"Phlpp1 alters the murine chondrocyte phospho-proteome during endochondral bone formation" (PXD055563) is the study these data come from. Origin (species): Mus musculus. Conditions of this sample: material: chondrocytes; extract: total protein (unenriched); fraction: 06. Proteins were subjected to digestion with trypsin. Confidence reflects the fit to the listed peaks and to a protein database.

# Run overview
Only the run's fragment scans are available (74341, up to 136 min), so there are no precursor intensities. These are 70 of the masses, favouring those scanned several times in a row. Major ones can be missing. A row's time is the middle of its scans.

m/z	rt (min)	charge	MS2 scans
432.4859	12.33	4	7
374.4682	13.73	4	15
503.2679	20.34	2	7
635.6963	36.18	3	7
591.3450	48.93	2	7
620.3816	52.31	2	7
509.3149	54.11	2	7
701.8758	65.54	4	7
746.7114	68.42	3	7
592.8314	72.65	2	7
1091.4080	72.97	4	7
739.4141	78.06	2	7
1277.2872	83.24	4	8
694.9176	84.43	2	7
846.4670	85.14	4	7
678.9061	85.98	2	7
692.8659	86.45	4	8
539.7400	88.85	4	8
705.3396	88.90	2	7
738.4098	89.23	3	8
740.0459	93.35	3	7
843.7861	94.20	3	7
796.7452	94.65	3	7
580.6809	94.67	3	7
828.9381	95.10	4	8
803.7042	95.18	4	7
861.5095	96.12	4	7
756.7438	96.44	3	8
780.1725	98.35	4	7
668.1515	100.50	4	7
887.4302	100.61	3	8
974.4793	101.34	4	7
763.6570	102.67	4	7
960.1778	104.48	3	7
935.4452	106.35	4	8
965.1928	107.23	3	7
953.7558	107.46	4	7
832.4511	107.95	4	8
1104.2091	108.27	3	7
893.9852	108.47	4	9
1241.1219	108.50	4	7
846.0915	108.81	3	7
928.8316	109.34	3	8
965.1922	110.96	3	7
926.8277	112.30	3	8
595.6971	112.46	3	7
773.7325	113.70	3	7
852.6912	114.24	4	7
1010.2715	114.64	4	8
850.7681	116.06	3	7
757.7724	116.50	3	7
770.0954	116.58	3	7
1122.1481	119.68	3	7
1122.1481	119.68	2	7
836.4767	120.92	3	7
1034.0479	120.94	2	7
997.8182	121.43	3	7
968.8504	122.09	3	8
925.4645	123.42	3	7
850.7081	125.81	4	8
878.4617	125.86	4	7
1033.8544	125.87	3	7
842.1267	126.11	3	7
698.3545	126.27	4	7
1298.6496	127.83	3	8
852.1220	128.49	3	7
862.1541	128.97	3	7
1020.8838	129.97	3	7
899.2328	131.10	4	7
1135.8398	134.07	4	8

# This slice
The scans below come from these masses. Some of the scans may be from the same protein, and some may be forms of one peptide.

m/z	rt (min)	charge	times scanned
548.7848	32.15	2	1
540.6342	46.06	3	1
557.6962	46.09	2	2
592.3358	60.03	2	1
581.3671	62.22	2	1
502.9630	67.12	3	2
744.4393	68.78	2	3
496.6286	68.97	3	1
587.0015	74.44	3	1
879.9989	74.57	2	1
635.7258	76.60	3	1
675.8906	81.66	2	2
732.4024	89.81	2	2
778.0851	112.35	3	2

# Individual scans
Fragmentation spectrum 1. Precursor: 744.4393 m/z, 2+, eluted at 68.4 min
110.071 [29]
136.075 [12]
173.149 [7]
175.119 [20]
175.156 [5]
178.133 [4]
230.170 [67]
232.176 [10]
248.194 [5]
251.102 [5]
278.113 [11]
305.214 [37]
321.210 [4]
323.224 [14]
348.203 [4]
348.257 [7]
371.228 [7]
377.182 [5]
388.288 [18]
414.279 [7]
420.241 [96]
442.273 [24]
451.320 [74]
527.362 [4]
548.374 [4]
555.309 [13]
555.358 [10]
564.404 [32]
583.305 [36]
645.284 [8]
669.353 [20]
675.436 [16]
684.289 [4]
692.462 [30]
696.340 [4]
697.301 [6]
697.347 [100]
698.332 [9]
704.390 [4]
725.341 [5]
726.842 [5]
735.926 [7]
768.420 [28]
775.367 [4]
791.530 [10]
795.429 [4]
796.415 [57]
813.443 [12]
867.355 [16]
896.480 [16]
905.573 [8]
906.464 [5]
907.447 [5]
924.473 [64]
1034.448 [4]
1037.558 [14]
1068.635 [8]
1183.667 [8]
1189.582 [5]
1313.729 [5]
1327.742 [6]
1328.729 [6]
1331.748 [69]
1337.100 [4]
ID: [TMTpro]-DYNVQIK[TMTpro] (confidence 0.99)
Interpreted peaks:
110.071 [29] <?>
136.075 [12] <Y immonium>
173.149 [7] <?>
175.119 [20] <?>
175.156 [5] <?>
178.133 [4] <?>
230.170 [67] <?>
232.176 [10] <?>
248.194 [5] <?>
251.102 [5] <?>
278.113 [11] <internal YN>
305.214 [37] <whole tag>
321.210 [4] <?>
323.224 [14] <?>
348.203 [4] <?>
348.257 [7] <?>
371.228 [7] <?>
377.182 [5] <internal YNV>
388.288 [18] <?>
414.279 [7] <?>
420.241 [96] <b1>
442.273 [24] <?>
451.320 [74] <y1>
527.362 [4] <?>
548.374 [4] <?>
555.309 [13] <a2>
555.358 [10] <?>
564.404 [32] <y2>
583.305 [36] <b2>
645.284 [8] <?>
669.353 [20] <a3>
675.436 [16] <y3-NH3>
684.289 [4] <?>
692.462 [30] <y3>
696.340 [4] <?>
697.301 [6] <?>
697.347 [100] <b3>
698.332 [9] <?>
704.390 [4] <?>
725.341 [5] <?>
726.842 [5] <?>
735.926 [7] <precursor-NH3^2+>
768.420 [28] <a4>
775.367 [4] <?>
791.530 [10] <y4>
795.429 [4] <?>
796.415 [57] <b4>
813.443 [12] <?>
867.355 [16] <?>
896.480 [16] <a5>
905.573 [8] <y5>
906.464 [5] <b5-H2O>
907.447 [5] <b5-NH3>
924.473 [64] <b5>
1034.448 [4] <?>
1037.558 [14] <b6>
1068.635 [8] <y6>
1183.667 [8] <?>
1189.582 [5] <?>
1313.729 [5] <?>
1327.742 [6] <?>
1328.729 [6] <?>
1331.748 [69] <?>
1337.100 [4] <?>

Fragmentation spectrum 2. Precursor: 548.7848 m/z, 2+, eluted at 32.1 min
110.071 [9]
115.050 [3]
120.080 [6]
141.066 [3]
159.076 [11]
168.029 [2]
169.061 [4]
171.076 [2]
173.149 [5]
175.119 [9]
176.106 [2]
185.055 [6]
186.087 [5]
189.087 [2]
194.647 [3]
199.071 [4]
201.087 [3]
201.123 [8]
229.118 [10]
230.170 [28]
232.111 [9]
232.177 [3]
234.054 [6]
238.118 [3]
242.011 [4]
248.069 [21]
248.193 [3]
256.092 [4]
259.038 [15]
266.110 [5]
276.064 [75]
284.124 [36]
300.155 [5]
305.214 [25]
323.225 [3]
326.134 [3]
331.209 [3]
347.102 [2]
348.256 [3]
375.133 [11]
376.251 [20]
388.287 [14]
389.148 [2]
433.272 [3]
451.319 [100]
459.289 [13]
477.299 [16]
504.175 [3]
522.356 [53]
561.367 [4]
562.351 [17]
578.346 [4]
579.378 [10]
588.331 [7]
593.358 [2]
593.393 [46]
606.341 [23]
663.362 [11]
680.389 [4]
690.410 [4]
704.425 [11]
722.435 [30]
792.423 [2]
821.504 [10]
ID: DC[Carbamidomethyl]VEAAK[TMTpro] (confidence 0.98)
Interpreted peaks:
110.071 [9] <?>
115.050 [3] <?>
120.080 [6] <?>
141.066 [3] <?>
159.076 [11] <?>
168.029 [2] <?>
169.061 [4] <?>
171.076 [2] <?>
173.149 [5] <?>
175.119 [9] <?>
176.106 [2] <?>
185.055 [6] <?>
186.087 [5] <?>
189.087 [2] <?>
194.647 [3] <?>
199.071 [4] <?>
201.087 [3] <internal EA>
201.123 [8] <internal VE-CO>
229.118 [10] <internal VE>
230.170 [28] <?>
232.111 [9] <?>
232.177 [3] <?>
234.054 [6] <?>
238.118 [3] <?>
242.011 [4] <?>
248.069 [21] <a2>
248.193 [3] <?>
256.092 [4] <?>
259.038 [15] <?>
266.110 [5] <?>
276.064 [75] <b2>
284.124 [36] <?>
300.155 [5] <internal VEA>
305.214 [25] <whole tag>
323.225 [3] <?>
326.134 [3] <?>
331.209 [3] <?>
347.102 [2] <?>
348.256 [3] <?>
375.133 [11] <b3>
376.251 [20] <?>
388.287 [14] <?>
389.148 [2] <internal C[Carbamidomethyl]VE>
433.272 [3] <?>
451.319 [100] <y1>
459.289 [13] <?>
477.299 [16] <?>
504.175 [3] <b4>
522.356 [53] <y2>
561.367 [4] <?>
562.351 [17] <?>
578.346 [4] <?>
579.378 [10] <?>
588.331 [7] <?>
593.358 [2] <?>
593.393 [46] <y3>
606.341 [23] <?>
663.362 [11] <?>
680.389 [4] <?>
690.410 [4] <?>
704.425 [11] <y4-H2O>
722.435 [30] <y4>
792.423 [2] <?>
821.504 [10] <y5>

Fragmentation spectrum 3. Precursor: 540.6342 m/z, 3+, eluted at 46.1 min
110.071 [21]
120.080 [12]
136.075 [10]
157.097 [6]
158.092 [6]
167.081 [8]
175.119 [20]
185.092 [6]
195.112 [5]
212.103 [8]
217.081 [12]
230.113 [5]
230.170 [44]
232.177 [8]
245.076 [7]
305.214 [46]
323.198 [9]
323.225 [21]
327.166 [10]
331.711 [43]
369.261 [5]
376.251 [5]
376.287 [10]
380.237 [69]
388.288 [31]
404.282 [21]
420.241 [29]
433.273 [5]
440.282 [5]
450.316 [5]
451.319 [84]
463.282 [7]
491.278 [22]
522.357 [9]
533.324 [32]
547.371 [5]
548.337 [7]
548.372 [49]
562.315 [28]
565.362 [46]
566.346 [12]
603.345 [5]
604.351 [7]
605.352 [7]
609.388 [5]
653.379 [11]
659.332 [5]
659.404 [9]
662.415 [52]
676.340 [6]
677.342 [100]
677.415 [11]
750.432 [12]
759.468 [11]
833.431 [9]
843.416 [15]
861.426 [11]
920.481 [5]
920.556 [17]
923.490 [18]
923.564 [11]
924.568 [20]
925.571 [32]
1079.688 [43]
ID: [TMTpro]-DAADPSPPNK[TMTpro] (confidence 0.99)
Interpreted peaks:
110.071 [21] <?>
120.080 [12] <?>
136.075 [10] <?>
157.097 [6] <internal PS-CO>
158.092 [6] <?>
167.081 [8] <internal PS-H2O>
175.119 [20] <?>
185.092 [6] <internal PS>
195.112 [5] <internal PP>
212.103 [8] <internal PN>
217.081 [12] <?>
230.113 [5] <?>
230.170 [44] <?>
232.177 [8] <?>
245.076 [7] <?>
305.214 [46] <whole tag>
323.198 [9] <y3-NH3^2+>
323.225 [21] <?>
327.166 [10] <?>
331.711 [43] <y3^2+>
369.261 [5] <?>
376.251 [5] <?>
376.287 [10] <?>
380.237 [69] <y4^2+>
388.288 [31] <?>
404.282 [21] <?>
420.241 [29] <b1>
433.273 [5] <?>
440.282 [5] <?>
450.316 [5] <?>
451.319 [84] <y1>
463.282 [7] <a2>
491.278 [22] <b2>
522.357 [9] <?>
533.324 [32] <?>
547.371 [5] <?>
548.337 [7] <y2-NH3>
548.372 [49] <?>
562.315 [28] <b3>
565.362 [46] <y2>
566.346 [12] <?>
603.345 [5] <?>
604.351 [7] <?>
605.352 [7] <?>
609.388 [5] <?>
653.379 [11] <?>
659.332 [5] <b4-H2O>
659.404 [9] <?>
662.415 [52] <y3>
676.340 [6] <?>
677.342 [100] <b4>
677.415 [11] <?>
750.432 [12] <?>
759.468 [11] <y4>
833.431 [9] <a6>
843.416 [15] <b6-H2O>
861.426 [11] <b6>
920.481 [5] <?>
920.556 [17] <?>
923.490 [18] <?>
923.564 [11] <?>
924.568 [20] <?>
925.571 [32] <?>
1079.688 [43] <?>

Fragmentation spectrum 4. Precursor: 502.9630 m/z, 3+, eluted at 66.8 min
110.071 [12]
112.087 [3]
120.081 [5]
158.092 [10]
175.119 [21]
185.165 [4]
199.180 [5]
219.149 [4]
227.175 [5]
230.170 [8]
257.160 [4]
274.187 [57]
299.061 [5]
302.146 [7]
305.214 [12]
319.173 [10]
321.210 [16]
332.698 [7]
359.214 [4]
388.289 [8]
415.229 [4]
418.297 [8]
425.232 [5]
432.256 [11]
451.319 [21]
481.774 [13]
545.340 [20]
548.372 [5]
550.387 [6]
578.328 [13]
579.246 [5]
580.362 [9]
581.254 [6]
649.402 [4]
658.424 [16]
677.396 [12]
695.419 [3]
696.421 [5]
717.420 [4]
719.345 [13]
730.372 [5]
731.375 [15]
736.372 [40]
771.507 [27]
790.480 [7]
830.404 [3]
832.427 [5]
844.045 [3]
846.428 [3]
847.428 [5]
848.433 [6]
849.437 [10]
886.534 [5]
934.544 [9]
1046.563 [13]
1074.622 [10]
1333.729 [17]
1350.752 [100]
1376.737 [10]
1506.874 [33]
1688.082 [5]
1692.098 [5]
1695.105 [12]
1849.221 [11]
ID: [TMTpro]-RC[Carbamidomethyl]DIIIISGR (confidence 0.99)
Interpreted peaks:
110.071 [12] <?>
112.087 [3] <R-NH3 immonium>
120.081 [5] <?>
158.092 [10] <y1-NH3>
175.119 [21] <y1>
185.165 [4] <?>
199.180 [5] <?>
219.149 [4] <?>
227.175 [5] <?>
230.170 [8] <?>
257.160 [4] <?>
274.187 [57] <?>
299.061 [5] <?>
302.146 [7] <y3-NH3>
305.214 [12] <whole tag>
319.173 [10] <y3>
321.210 [16] <?>
332.698 [7] <?>
359.214 [4] <?>
388.289 [8] <?>
415.229 [4] <y4-NH3>
418.297 [8] <?>
425.232 [5] <b4^2+>
432.256 [11] <y4>
451.319 [21] <?>
481.774 [13] <b5^2+>
545.340 [20] <y5>
548.372 [5] <?>
550.387 [6] <?>
578.328 [13] <?>
579.246 [5] <?>
580.362 [9] <?>
581.254 [6] <?>
649.402 [4] <?>
658.424 [16] <y6>
677.396 [12] <?>
695.419 [3] <?>
696.421 [5] <?>
717.420 [4] <?>
719.345 [13] <b3-NH3>
730.372 [5] <?>
731.375 [15] <?>
736.372 [40] <b3>
771.507 [27] <y7>
790.480 [7] <?>
830.404 [3] <?>
832.427 [5] <b4-NH3>
844.045 [3] <?>
846.428 [3] <?>
847.428 [5] <?>
848.433 [6] <?>
849.437 [10] <?>
886.534 [5] <y8>
934.544 [9] <?>
1046.563 [13] <y9>
1074.622 [10] <?>
1333.729 [17] <?>
1350.752 [100] <?>
1376.737 [10] <?>
1506.874 [33] <precursor>
1688.082 [5] <?>
1692.098 [5] <?>
1695.105 [12] <?>
1849.221 [11] <?>

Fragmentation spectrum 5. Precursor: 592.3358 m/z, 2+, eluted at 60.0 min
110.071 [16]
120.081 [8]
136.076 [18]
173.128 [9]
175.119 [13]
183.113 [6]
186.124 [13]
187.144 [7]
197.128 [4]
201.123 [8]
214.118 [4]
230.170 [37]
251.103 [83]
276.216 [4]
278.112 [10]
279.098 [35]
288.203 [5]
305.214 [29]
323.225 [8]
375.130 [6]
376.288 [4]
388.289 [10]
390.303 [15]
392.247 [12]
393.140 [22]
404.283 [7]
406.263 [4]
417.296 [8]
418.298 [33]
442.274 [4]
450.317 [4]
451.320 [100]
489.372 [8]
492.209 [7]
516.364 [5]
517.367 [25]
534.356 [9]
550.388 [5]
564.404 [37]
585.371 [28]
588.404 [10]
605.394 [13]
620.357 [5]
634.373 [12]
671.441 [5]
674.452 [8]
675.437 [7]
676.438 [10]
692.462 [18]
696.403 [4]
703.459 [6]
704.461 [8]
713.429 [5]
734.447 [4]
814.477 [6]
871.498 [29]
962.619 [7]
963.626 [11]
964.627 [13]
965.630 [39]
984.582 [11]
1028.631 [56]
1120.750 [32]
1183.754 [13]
Against scan 1, the neutral mass is about 304.21 Da lighter. Recurring here: scan 1's y1, y2 and y3. Moved by the same mass: scan 1's b2 to 279.098, b3 to 393.140, b4 to 492.209.
ID: DYNVQIK[TMTpro] (confidence 0.98)
Interpreted peaks:
110.071 [16] <?>
120.081 [8] <?>
136.076 [18] <Y immonium>
173.128 [9] <?>
175.119 [13] <?>
183.113 [6] <?>
186.124 [13] <?>
187.144 [7] <?>
197.128 [4] <?>
201.123 [8] <?>
214.118 [4] <?>
230.170 [37] <?>
251.103 [83] <a2>
276.216 [4] <?>
278.112 [10] <?>
279.098 [35] <b2>
288.203 [5] <?>
305.214 [29] <whole tag>
323.225 [8] <?>
375.130 [6] <b3-H2O>
376.288 [4] <?>
388.289 [10] <?>
390.303 [15] <?>
392.247 [12] <?>
393.140 [22] <b3>
404.283 [7] <?>
406.263 [4] <?>
417.296 [8] <?>
418.298 [33] <?>
442.274 [4] <?>
450.317 [4] <?>
451.320 [100] <y1>
489.372 [8] <?>
492.209 [7] <b4>
516.364 [5] <?>
517.367 [25] <?>
534.356 [9] <?>
550.388 [5] <?>
564.404 [37] <y2>
585.371 [28] <?>
588.404 [10] <?>
605.394 [13] <?>
620.357 [5] <?>
634.373 [12] <?>
671.441 [5] <?>
674.452 [8] <y3-H2O>
675.437 [7] <y3-NH3>
676.438 [10] <?>
692.462 [18] <y3>
696.403 [4] <?>
703.459 [6] <?>
704.461 [8] <?>
713.429 [5] <?>
734.447 [4] <?>
814.477 [6] <?>
871.498 [29] <?>
962.619 [7] <?>
963.626 [11] <?>
964.627 [13] <?>
965.630 [39] <?>
984.582 [11] <?>
1028.631 [56] <?>
1120.750 [32] <?>
1183.754 [13] <?>

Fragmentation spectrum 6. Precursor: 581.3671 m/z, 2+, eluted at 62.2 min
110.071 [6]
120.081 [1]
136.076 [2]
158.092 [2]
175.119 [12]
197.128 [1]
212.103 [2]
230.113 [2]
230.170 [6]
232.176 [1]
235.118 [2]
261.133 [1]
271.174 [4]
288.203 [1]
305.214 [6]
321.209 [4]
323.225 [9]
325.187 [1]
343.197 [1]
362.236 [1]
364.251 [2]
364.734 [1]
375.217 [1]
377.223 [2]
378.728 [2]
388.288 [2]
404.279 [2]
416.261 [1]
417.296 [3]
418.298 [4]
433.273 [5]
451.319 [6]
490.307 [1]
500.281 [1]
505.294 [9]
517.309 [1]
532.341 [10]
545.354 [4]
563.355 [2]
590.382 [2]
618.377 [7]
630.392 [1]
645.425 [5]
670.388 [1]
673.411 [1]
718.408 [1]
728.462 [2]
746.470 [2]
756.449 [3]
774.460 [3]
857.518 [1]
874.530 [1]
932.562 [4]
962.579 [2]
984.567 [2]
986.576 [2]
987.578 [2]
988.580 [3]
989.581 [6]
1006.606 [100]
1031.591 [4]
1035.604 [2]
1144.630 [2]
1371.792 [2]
ID: [TMTpro]-GAVITQIR (confidence 0.99)
Interpreted peaks:
110.071 [6] <?>
120.081 [1] <?>
136.076 [2] <?>
158.092 [2] <y1-NH3>
175.119 [12] <y1>
197.128 [1] <?>
212.103 [2] <?>
230.113 [2] <?>
230.170 [6] <?>
232.176 [1] <?>
235.118 [2] <?>
261.133 [1] <?>
271.174 [4] <y2-NH3>
288.203 [1] <y2>
305.214 [6] <whole tag>
321.209 [4] <?>
323.225 [9] <?>
325.187 [1] <?>
343.197 [1] <?>
362.236 [1] <b1>
364.251 [2] <?>
364.734 [1] <?>
375.217 [1] <?>
377.223 [2] <?>
378.728 [2] <?>
388.288 [2] <?>
404.279 [2] <?>
416.261 [1] <y3>
417.296 [3] <?>
418.298 [4] <?>
433.273 [5] <b2>
451.319 [6] <?>
490.307 [1] <?>
500.281 [1] <y4-NH3>
505.294 [9] <?>
517.309 [1] <y4>
532.341 [10] <b3>
545.354 [4] <?>
563.355 [2] <?>
590.382 [2] <?>
618.377 [7] <?>
630.392 [1] <y5>
645.425 [5] <b4>
670.388 [1] <?>
673.411 [1] <?>
718.408 [1] <?>
728.462 [2] <b5-H2O>
746.470 [2] <b5>
756.449 [3] <?>
774.460 [3] <?>
857.518 [1] <?>
874.530 [1] <b6>
932.562 [4] <?>
962.579 [2] <?>
984.567 [2] <?>
986.576 [2] <?>
987.578 [2] <?>
988.580 [3] <?>
989.581 [6] <?>
1006.606 [100] <?>
1031.591 [4] <?>
1035.604 [2] <?>
1144.630 [2] <?>
1371.792 [2] <?>

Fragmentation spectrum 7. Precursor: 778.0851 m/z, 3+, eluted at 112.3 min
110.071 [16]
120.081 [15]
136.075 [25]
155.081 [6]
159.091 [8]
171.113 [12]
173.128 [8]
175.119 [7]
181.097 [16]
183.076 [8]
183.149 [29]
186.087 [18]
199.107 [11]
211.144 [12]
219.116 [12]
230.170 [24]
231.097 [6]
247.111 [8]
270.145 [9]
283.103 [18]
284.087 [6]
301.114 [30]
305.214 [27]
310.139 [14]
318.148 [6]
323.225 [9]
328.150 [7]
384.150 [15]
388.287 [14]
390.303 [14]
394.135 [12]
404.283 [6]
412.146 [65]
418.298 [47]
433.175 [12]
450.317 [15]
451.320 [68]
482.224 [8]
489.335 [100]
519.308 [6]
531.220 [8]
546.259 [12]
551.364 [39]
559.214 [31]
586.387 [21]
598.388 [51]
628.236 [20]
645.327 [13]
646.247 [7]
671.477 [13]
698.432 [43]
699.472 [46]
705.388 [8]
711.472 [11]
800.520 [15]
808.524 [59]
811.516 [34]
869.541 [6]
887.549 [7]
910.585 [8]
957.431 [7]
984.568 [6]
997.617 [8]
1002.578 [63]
ID: M[Oxidation]VADLVENSYSISVPIFK[TMTpro] (confidence 0.99)
Interpreted peaks:
110.071 [16] <?>
120.081 [15] <F immonium>
136.075 [25] <Y immonium>
155.081 [6] <?>
159.091 [8] <?>
171.113 [12] <?>
173.128 [8] <?>
175.119 [7] <?>
181.097 [16] <?>
183.076 [8] <?>
183.149 [29] <?>
186.087 [18] <?>
199.107 [11] <?>
211.144 [12] <?>
219.116 [12] <a2>
230.170 [24] <?>
231.097 [6] <?>
247.111 [8] <b2>
270.145 [9] <?>
283.103 [18] <?>
284.087 [6] <?>
301.114 [30] <?>
305.214 [27] <whole tag>
310.139 [14] <?>
318.148 [6] <b3>
323.225 [9] <?>
328.150 [7] <?>
384.150 [15] <?>
388.287 [14] <?>
390.303 [14] <?>
394.135 [12] <?>
404.283 [6] <?>
412.146 [65] <?>
418.298 [47] <?>
433.175 [12] <b4>
450.317 [15] <?>
451.320 [68] <y1>
482.224 [8] <?>
489.335 [100] <?>
519.308 [6] <?>
531.220 [8] <?>
546.259 [12] <b5>
551.364 [39] <?>
559.214 [31] <?>
586.387 [21] <?>
598.388 [51] <y2>
628.236 [20] <?>
645.327 [13] <b6>
646.247 [7] <?>
671.477 [13] <?>
698.432 [43] <?>
699.472 [46] <?>
705.388 [8] <?>
711.472 [11] <y3>
800.520 [15] <?>
808.524 [59] <y4>
811.516 [34] <?>
869.541 [6] <?>
887.549 [7] <?>
910.585 [8] <?>
957.431 [7] <b9-H2O>
984.568 [6] <?>
997.617 [8] <?>
1002.578 [63] <?>

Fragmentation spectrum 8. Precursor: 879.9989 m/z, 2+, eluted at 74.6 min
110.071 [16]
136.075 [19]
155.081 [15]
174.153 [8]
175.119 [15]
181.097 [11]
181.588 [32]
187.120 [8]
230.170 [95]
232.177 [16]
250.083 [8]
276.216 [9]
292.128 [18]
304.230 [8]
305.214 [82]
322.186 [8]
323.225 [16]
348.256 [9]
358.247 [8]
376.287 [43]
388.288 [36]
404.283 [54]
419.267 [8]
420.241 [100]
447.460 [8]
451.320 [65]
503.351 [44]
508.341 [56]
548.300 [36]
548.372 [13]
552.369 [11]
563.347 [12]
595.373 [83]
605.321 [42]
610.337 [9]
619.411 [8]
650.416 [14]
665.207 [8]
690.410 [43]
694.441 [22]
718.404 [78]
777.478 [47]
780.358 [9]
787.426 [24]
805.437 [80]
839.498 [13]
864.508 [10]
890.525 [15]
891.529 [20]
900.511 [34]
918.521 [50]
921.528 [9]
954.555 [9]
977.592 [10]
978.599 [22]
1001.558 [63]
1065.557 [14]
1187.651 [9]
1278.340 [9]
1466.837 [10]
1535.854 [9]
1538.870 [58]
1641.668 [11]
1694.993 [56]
ID: [TMTpro]-DQGLSIM[Oxidation]VSGK[TMTpro] (confidence 0.99)
Interpreted peaks:
110.071 [16] <?>
136.075 [19] <?>
155.081 [15] <?>
174.153 [8] <?>
175.119 [15] <?>
181.097 [11] <?>
181.588 [32] <?>
187.120 [8] <?>
230.170 [95] <?>
232.177 [16] <?>
250.083 [8] <?>
276.216 [9] <?>
292.128 [18] <?>
304.230 [8] <?>
305.214 [82] <whole tag>
322.186 [8] <?>
323.225 [16] <?>
348.256 [9] <?>
358.247 [8] <?>
376.287 [43] <?>
388.288 [36] <?>
404.283 [54] <?>
419.267 [8] <?>
420.241 [100] <b1>
447.460 [8] <?>
451.320 [65] <y1>
503.351 [44] <?>
508.341 [56] <y2>
548.300 [36] <b2>
548.372 [13] <?>
552.369 [11] <?>
563.347 [12] <?>
595.373 [83] <y3>
605.321 [42] <b3>
610.337 [9] <?>
619.411 [8] <?>
650.416 [14] <?>
665.207 [8] <?>
690.410 [43] <a4>
694.441 [22] <y4>
718.404 [78] <b4>
777.478 [47] <y5-CH4SO>
780.358 [9] <?>
787.426 [24] <b5-H2O>
805.437 [80] <b5>
839.498 [13] <?>
864.508 [10] <?>
890.525 [15] <a6>
891.529 [20] <?>
900.511 [34] <b6-H2O>
918.521 [50] <b6>
921.528 [9] <?>
954.555 [9] <y6>
977.592 [10] <y7-CH4SO>
978.599 [22] <?>
1001.558 [63] <b7-CH4SO>
1065.557 [14] <b7>
1187.651 [9] <b9-CH4SO>
1278.340 [9] <?>
1466.837 [10] <?>
1535.854 [9] <?>
1538.870 [58] <?>
1641.668 [11] <?>
1694.993 [56] <?>

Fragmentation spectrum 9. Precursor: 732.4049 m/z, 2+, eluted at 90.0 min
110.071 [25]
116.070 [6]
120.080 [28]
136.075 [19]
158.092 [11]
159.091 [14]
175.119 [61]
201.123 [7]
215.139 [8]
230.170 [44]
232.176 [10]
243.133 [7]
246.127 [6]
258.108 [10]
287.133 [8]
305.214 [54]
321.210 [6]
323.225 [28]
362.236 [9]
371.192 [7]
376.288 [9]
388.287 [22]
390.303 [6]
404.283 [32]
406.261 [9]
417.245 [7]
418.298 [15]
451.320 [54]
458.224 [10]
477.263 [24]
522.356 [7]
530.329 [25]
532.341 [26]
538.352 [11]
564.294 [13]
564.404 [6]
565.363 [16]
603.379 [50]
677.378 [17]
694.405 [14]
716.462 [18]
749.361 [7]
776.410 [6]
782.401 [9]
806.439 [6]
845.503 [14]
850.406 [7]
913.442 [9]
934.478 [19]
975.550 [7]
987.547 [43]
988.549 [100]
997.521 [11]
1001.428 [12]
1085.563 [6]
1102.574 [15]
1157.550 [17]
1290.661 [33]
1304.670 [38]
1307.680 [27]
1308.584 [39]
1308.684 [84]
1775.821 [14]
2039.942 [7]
ID: [TMTpro]-GN[Deamidated]SLQEILER (confidence 0.99)
Interpreted peaks:
110.071 [25] <?>
116.070 [6] <?>
120.080 [28] <?>
136.075 [19] <?>
158.092 [11] <y1-NH3>
159.091 [14] <?>
175.119 [61] <y1>
201.123 [7] <?>
215.139 [8] <?>
230.170 [44] <?>
232.176 [10] <?>
243.133 [7] <?>
246.127 [6] <?>
258.108 [10] <?>
287.133 [8] <y2-NH3>
305.214 [54] <whole tag>
321.210 [6] <?>
323.225 [28] <?>
362.236 [9] <b1>
371.192 [7] <?>
376.288 [9] <?>
388.287 [22] <?>
390.303 [6] <?>
404.283 [32] <?>
406.261 [9] <?>
417.245 [7] <y3>
418.298 [15] <?>
451.320 [54] <?>
458.224 [10] <?>
477.263 [24] <b2>
522.356 [7] <?>
530.329 [25] <y4>
532.341 [26] <?>
538.352 [11] <?>
564.294 [13] <b3>
564.404 [6] <?>
565.363 [16] <?>
603.379 [50] <?>
677.378 [17] <b4>
694.405 [14] <?>
716.462 [18] <?>
749.361 [7] <?>
776.410 [6] <?>
782.401 [9] <?>
806.439 [6] <?>
845.503 [14] <?>
850.406 [7] <?>
913.442 [9] <?>
934.478 [19] <b6>
975.550 [7] <?>
987.547 [43] <y8>
988.549 [100] <?>
997.521 [11] <?>
1001.428 [12] <?>
1085.563 [6] <?>
1102.574 [15] <y9>
1157.550 [17] <?>
1290.661 [33] <?>
1304.670 [38] <?>
1307.680 [27] <?>
1308.584 [39] <?>
1308.684 [84] <?>
1775.821 [14] <?>
2039.942 [7] <?>

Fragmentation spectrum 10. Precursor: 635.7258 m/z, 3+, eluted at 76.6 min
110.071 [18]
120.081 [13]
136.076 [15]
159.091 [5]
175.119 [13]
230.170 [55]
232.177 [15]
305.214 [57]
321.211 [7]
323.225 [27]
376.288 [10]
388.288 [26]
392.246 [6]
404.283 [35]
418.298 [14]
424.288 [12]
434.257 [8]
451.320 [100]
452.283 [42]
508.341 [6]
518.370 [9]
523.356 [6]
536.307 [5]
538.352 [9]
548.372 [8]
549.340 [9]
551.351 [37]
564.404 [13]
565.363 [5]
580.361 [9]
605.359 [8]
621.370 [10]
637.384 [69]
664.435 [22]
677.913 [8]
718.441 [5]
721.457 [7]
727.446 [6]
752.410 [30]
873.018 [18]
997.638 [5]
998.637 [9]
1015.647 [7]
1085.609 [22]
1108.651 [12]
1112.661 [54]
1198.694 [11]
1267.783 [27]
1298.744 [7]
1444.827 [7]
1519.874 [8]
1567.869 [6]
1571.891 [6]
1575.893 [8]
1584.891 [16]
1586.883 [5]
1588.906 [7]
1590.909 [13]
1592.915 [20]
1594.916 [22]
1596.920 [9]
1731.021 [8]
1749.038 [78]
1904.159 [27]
ID: [TMTpro]-FVIGK[TMTpro]N[Deamidated]GEK[TMTpro] (confidence 0.99)
Interpreted peaks:
110.071 [18] <?>
120.081 [13] <F immonium>
136.076 [15] <?>
159.091 [5] <?>
175.119 [13] <?>
230.170 [55] <?>
232.177 [15] <?>
305.214 [57] <whole tag>
321.211 [7] <?>
323.225 [27] <?>
376.288 [10] <?>
388.288 [26] <?>
392.246 [6] <?>
404.283 [35] <?>
418.298 [14] <?>
424.288 [12] <a1>
434.257 [8] <?>
451.320 [100] <y1>
452.283 [42] <b1>
508.341 [6] <?>
518.370 [9] <?>
523.356 [6] <a2>
536.307 [5] <?>
538.352 [9] <?>
548.372 [8] <?>
549.340 [9] <?>
551.351 [37] <b2>
564.404 [13] <?>
565.363 [5] <?>
580.361 [9] <y2>
605.359 [8] <internal GK[TMTpro]N[Deamidated]>
621.370 [10] <y6^2+>
637.384 [69] <y3>
664.435 [22] <b3>
677.913 [8] <y7^2+>
718.441 [5] <y8-H2O^2+>
721.457 [7] <b4>
727.446 [6] <y8^2+>
752.410 [30] <y4>
873.018 [18] <?>
997.638 [5] <?>
998.637 [9] <?>
1015.647 [7] <?>
1085.609 [22] <?>
1108.651 [12] <?>
1112.661 [54] <?>
1198.694 [11] <?>
1267.783 [27] <?>
1298.744 [7] <?>
1444.827 [7] <?>
1519.874 [8] <?>
1567.869 [6] <?>
1571.891 [6] <?>
1575.893 [8] <?>
1584.891 [16] <?>
1586.883 [5] <?>
1588.906 [7] <?>
1590.909 [13] <?>
1592.915 [20] <?>
1594.916 [22] <?>
1596.920 [9] <?>
1731.021 [8] <?>
1749.038 [78] <?>
1904.159 [27] <?>

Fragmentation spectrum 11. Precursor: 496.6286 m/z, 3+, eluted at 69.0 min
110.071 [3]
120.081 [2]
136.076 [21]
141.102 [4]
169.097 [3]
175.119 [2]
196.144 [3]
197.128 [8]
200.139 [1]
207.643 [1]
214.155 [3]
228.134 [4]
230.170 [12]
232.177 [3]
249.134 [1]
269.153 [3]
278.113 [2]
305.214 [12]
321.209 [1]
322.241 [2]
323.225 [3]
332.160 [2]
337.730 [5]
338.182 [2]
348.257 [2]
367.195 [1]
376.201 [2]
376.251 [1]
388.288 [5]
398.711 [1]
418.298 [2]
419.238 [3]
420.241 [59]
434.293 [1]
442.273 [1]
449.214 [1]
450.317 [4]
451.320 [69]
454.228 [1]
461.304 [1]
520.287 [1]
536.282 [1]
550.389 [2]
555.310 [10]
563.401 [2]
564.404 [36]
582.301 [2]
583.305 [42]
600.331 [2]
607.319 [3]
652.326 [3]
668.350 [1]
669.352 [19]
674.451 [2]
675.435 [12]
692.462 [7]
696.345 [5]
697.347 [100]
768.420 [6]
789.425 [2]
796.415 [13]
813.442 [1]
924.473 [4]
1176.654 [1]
Same neutral mass as scan 1, in a different charge state. The peaks in common include that scan's b1, b2, b3, b4, b5, y1, y2 and y3.
ID: [TMTpro]-DYNVQIK[TMTpro] (confidence 0.99)
Interpreted peaks:
110.071 [3] <?>
120.081 [2] <?>
136.076 [21] <Y immonium>
141.102 [4] <?>
169.097 [3] <?>
175.119 [2] <?>
196.144 [3] <?>
197.128 [8] <?>
200.139 [1] <internal VQ-CO>
207.643 [1] <?>
214.155 [3] <?>
228.134 [4] <internal VQ>
230.170 [12] <?>
232.177 [3] <?>
249.134 [1] <?>
269.153 [3] <?>
278.113 [2] <internal YN>
305.214 [12] <whole tag>
321.209 [1] <?>
322.241 [2] <?>
323.225 [3] <?>
332.160 [2] <?>
337.730 [5] <?>
338.182 [2] <?>
348.257 [2] <?>
367.195 [1] <?>
376.201 [2] <?>
376.251 [1] <?>
388.288 [5] <?>
398.711 [1] <?>
418.298 [2] <?>
419.238 [3] <?>
420.241 [59] <b1>
434.293 [1] <y1-NH3>
442.273 [1] <?>
449.214 [1] <?>
450.317 [4] <?>
451.320 [69] <y1>
454.228 [1] <?>
461.304 [1] <?>
520.287 [1] <?>
536.282 [1] <?>
550.389 [2] <?>
555.310 [10] <a2>
563.401 [2] <?>
564.404 [36] <y2>
582.301 [2] <?>
583.305 [42] <b2>
600.331 [2] <?>
607.319 [3] <?>
652.326 [3] <?>
668.350 [1] <?>
669.352 [19] <a3>
674.451 [2] <y3-H2O>
675.435 [12] <y3-NH3>
692.462 [7] <y3>
696.345 [5] <?>
697.347 [100] <b3>
768.420 [6] <a4>
789.425 [2] <?>
796.415 [13] <b4>
813.442 [1] <?>
924.473 [4] <b5>
1176.654 [1] <?>

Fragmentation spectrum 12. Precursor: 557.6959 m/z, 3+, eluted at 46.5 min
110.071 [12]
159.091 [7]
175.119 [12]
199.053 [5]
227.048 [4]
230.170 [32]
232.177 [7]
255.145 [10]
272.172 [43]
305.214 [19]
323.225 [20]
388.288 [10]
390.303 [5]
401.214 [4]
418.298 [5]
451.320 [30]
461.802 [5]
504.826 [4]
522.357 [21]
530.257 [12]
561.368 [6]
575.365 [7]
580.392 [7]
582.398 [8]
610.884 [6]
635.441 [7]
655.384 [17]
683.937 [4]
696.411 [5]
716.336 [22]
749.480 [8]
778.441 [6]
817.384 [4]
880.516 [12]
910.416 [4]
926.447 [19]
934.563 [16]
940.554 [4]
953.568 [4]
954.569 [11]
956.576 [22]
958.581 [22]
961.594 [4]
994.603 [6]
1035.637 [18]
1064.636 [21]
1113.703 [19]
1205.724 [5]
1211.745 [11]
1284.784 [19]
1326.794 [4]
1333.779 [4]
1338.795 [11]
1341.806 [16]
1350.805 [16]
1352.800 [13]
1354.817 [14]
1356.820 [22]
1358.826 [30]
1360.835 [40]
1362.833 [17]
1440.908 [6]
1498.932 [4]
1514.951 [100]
ID: [TMTpro]-K[TMTpro]GQNLAK[TMTpro] (confidence 0.90)
Interpreted peaks:
110.071 [12] <?>
159.091 [7] <?>
175.119 [12] <?>
199.053 [5] <?>
227.048 [4] <?>
230.170 [32] <?>
232.177 [7] <?>
255.145 [10] <?>
272.172 [43] <?>
305.214 [19] <whole tag>
323.225 [20] <?>
388.288 [10] <?>
390.303 [5] <?>
401.214 [4] <?>
418.298 [5] <?>
451.320 [30] <y1>
461.802 [5] <b3^2+>
504.826 [4] <?>
522.357 [21] <y2>
530.257 [12] <?>
561.368 [6] <?>
575.365 [7] <b5^2+>
580.392 [7] <?>
582.398 [8] <?>
610.884 [6] <b6^2+>
635.441 [7] <y3>
655.384 [17] <?>
683.937 [4] <?>
696.411 [5] <?>
716.336 [22] <?>
749.480 [8] <y4>
778.441 [6] <?>
817.384 [4] <?>
880.516 [12] <?>
910.416 [4] <?>
926.447 [19] <?>
934.563 [16] <y6>
940.554 [4] <?>
953.568 [4] <?>
954.569 [11] <?>
956.576 [22] <?>
958.581 [22] <?>
961.594 [4] <?>
994.603 [6] <?>
1035.637 [18] <?>
1064.636 [21] <?>
1113.703 [19] <?>
1205.724 [5] <?>
1211.745 [11] <?>
1284.784 [19] <?>
1326.794 [4] <?>
1333.779 [4] <?>
1338.795 [11] <?>
1341.806 [16] <?>
1350.805 [16] <?>
1352.800 [13] <?>
1354.817 [14] <?>
1356.820 [22] <?>
1358.826 [30] <?>
1360.835 [40] <?>
1362.833 [17] <?>
1440.908 [6] <?>
1498.932 [4] <?>
1514.951 [100] <?>

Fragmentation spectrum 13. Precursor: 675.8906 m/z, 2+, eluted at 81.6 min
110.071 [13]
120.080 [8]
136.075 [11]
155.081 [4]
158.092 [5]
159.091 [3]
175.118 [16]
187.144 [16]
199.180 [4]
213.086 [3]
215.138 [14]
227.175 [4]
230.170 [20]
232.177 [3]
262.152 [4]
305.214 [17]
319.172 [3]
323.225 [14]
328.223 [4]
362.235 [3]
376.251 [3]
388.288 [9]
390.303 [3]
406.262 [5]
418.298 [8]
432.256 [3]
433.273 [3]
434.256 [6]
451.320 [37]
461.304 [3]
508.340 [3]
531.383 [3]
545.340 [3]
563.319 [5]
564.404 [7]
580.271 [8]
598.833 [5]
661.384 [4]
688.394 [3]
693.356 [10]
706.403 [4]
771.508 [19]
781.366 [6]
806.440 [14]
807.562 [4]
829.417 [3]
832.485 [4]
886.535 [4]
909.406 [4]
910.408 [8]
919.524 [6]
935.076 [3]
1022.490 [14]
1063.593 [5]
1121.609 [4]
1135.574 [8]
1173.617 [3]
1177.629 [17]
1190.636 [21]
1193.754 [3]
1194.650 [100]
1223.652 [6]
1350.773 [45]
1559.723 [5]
Relative to scan 4, the neutral mass is about 156.10 Da lighter. Recurring here: that scan's y1, y3, y4, y5, y7 and y8. Shifted by that mass: scan 4's b3 to 580.271 (b2 here).
ID: [TMTpro]-C[Carbamidomethyl]DIIIISGR (confidence 0.90)
Interpreted peaks:
110.071 [13] <?>
120.080 [8] <?>
136.075 [11] <?>
155.081 [4] <?>
158.092 [5] <y1-NH3>
159.091 [3] <?>
175.118 [16] <y1>
187.144 [16] <?>
199.180 [4] <?>
213.086 [3] <?>
215.138 [14] <?>
227.175 [4] <?>
230.170 [20] <?>
232.177 [3] <?>
262.152 [4] <?>
305.214 [17] <whole tag>
319.172 [3] <y3>
323.225 [14] <?>
328.223 [4] <?>
362.235 [3] <?>
376.251 [3] <?>
388.288 [9] <?>
390.303 [3] <?>
406.262 [5] <?>
418.298 [8] <?>
432.256 [3] <y4>
433.273 [3] <?>
434.256 [6] <?>
451.320 [37] <?>
461.304 [3] <?>
508.340 [3] <?>
531.383 [3] <?>
545.340 [3] <y5>
563.319 [5] <?>
564.404 [7] <?>
580.271 [8] <b2>
598.833 [5] <?>
661.384 [4] <?>
688.394 [3] <?>
693.356 [10] <b3>
706.403 [4] <?>
771.508 [19] <y7>
781.366 [6] <?>
806.440 [14] <b4>
807.562 [4] <?>
829.417 [3] <?>
832.485 [4] <?>
886.535 [4] <y8>
909.406 [4] <?>
910.408 [8] <?>
919.524 [6] <b5>
935.076 [3] <?>
1022.490 [14] <?>
1063.593 [5] <?>
1121.609 [4] <?>
1135.574 [8] <?>
1173.617 [3] <?>
1177.629 [17] <?>
1190.636 [21] <?>
1193.754 [3] <?>
1194.650 [100] <?>
1223.652 [6] <?>
1350.773 [45] <precursor>
1559.723 [5] <?>

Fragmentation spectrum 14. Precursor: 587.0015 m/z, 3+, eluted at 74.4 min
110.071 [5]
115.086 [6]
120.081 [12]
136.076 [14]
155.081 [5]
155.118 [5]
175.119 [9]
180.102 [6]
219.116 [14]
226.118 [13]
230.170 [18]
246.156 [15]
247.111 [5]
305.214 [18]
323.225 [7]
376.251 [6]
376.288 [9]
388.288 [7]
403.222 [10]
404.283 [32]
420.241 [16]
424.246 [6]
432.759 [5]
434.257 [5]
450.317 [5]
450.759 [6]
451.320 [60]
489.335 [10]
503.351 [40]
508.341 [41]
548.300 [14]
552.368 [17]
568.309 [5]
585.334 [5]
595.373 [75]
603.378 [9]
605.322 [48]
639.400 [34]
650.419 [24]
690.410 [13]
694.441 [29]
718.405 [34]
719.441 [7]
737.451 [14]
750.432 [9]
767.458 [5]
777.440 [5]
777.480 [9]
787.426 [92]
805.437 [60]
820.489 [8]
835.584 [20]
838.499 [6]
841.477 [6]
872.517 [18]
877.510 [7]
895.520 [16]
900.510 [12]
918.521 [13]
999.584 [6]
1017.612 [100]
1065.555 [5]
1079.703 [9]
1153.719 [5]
The same neutral mass as scan 8, at another charge and at about the same time. Shared peaks include scan 8's b4, b5, b6, b7, y1, y2, y3 and y4.
ID: [TMTpro]-DQGLSIM[Oxidation]VSGK[TMTpro] (confidence 0.99)
Interpreted peaks:
110.071 [5] <?>
115.086 [6] <?>
120.081 [12] <?>
136.076 [14] <?>
155.081 [5] <?>
155.118 [5] <?>
175.119 [9] <?>
180.102 [6] <?>
219.116 [14] <internal M[Oxidation]V-CO>
226.118 [13] <?>
230.170 [18] <?>
246.156 [15] <?>
247.111 [5] <internal M[Oxidation]V>
305.214 [18] <whole tag>
323.225 [7] <?>
376.251 [6] <?>
376.288 [9] <?>
388.288 [7] <?>
403.222 [10] <?>
404.283 [32] <?>
420.241 [16] <b1>
424.246 [6] <?>
432.759 [5] <?>
434.257 [5] <?>
450.317 [5] <?>
450.759 [6] <?>
451.320 [60] <y1>
489.335 [10] <?>
503.351 [40] <?>
508.341 [41] <y2>
548.300 [14] <b2>
552.368 [17] <?>
568.309 [5] <?>
585.334 [5] <?>
595.373 [75] <y3>
603.378 [9] <?>
605.322 [48] <b3>
639.400 [34] <?>
650.419 [24] <?>
690.410 [13] <a4>
694.441 [29] <y4>
718.405 [34] <b4>
719.441 [7] <?>
737.451 [14] <?>
750.432 [9] <?>
767.458 [5] <?>
777.440 [5] <a5>
777.480 [9] <y5-CH4SO>
787.426 [92] <b5-H2O>
805.437 [60] <b5>
820.489 [8] <?>
835.584 [20] <?>
838.499 [6] <?>
841.477 [6] <y5>
872.517 [18] <?>
877.510 [7] <?>
895.520 [16] <?>
900.510 [12] <b6-H2O>
918.521 [13] <b6>
999.584 [6] <?>
1017.612 [100] <?>
1065.555 [5] <b7>
1079.703 [9] <?>
1153.719 [5] <?>

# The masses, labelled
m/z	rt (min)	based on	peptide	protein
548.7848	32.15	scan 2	DC[Carbamidomethyl]VEAAK[TMTpro]	Hdlbp
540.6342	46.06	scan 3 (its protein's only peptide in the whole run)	[TMTpro]-DAADPSPPNK[TMTpro]	Wac (rests on one peptide)
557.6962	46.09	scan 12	[TMTpro]-K[TMTpro]GQNLAK[TMTpro]	Hdlbp
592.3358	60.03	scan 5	DYNVQIK[TMTpro]	Hdlbp
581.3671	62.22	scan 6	[TMTpro]-GAVITQIR	Hdlbp
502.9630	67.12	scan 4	[TMTpro]-RC[Carbamidomethyl]DIIIISGR	Hdlbp
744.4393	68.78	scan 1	[TMTpro]-DYNVQIK[TMTpro]	Hdlbp
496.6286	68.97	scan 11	[TMTpro]-DYNVQIK[TMTpro]	Hdlbp
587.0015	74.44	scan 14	[TMTpro]-DQGLSIM[Oxidation]VSGK[TMTpro]	Hdlbp
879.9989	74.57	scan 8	[TMTpro]-DQGLSIM[Oxidation]VSGK[TMTpro]	Hdlbp
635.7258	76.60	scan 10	[TMTpro]-FVIGK[TMTpro]N[Deamidated]GEK[TMTpro]	Hdlbp
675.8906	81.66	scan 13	[TMTpro]-C[Carbamidomethyl]DIIIISGR	Hdlbp
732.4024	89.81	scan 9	[TMTpro]-GN[Deamidated]SLQEILER	Hdlbp
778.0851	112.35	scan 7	M[Oxidation]VADLVENSYSISVPIFK[TMTpro]	Hdlbp

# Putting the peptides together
- Scans 1, 2, 4, 5, 6, 7, 8, 9, 10, 11, 12, 13 and 14: 10 peptides of Vigilin (Hdlbp, Q8VDJ3). These scans cover residues 122-132, 164-172, 315-324, 383-389, 573-590, 854-860, 902-908, 947-956 and 1072-1079 of its 1268 residues.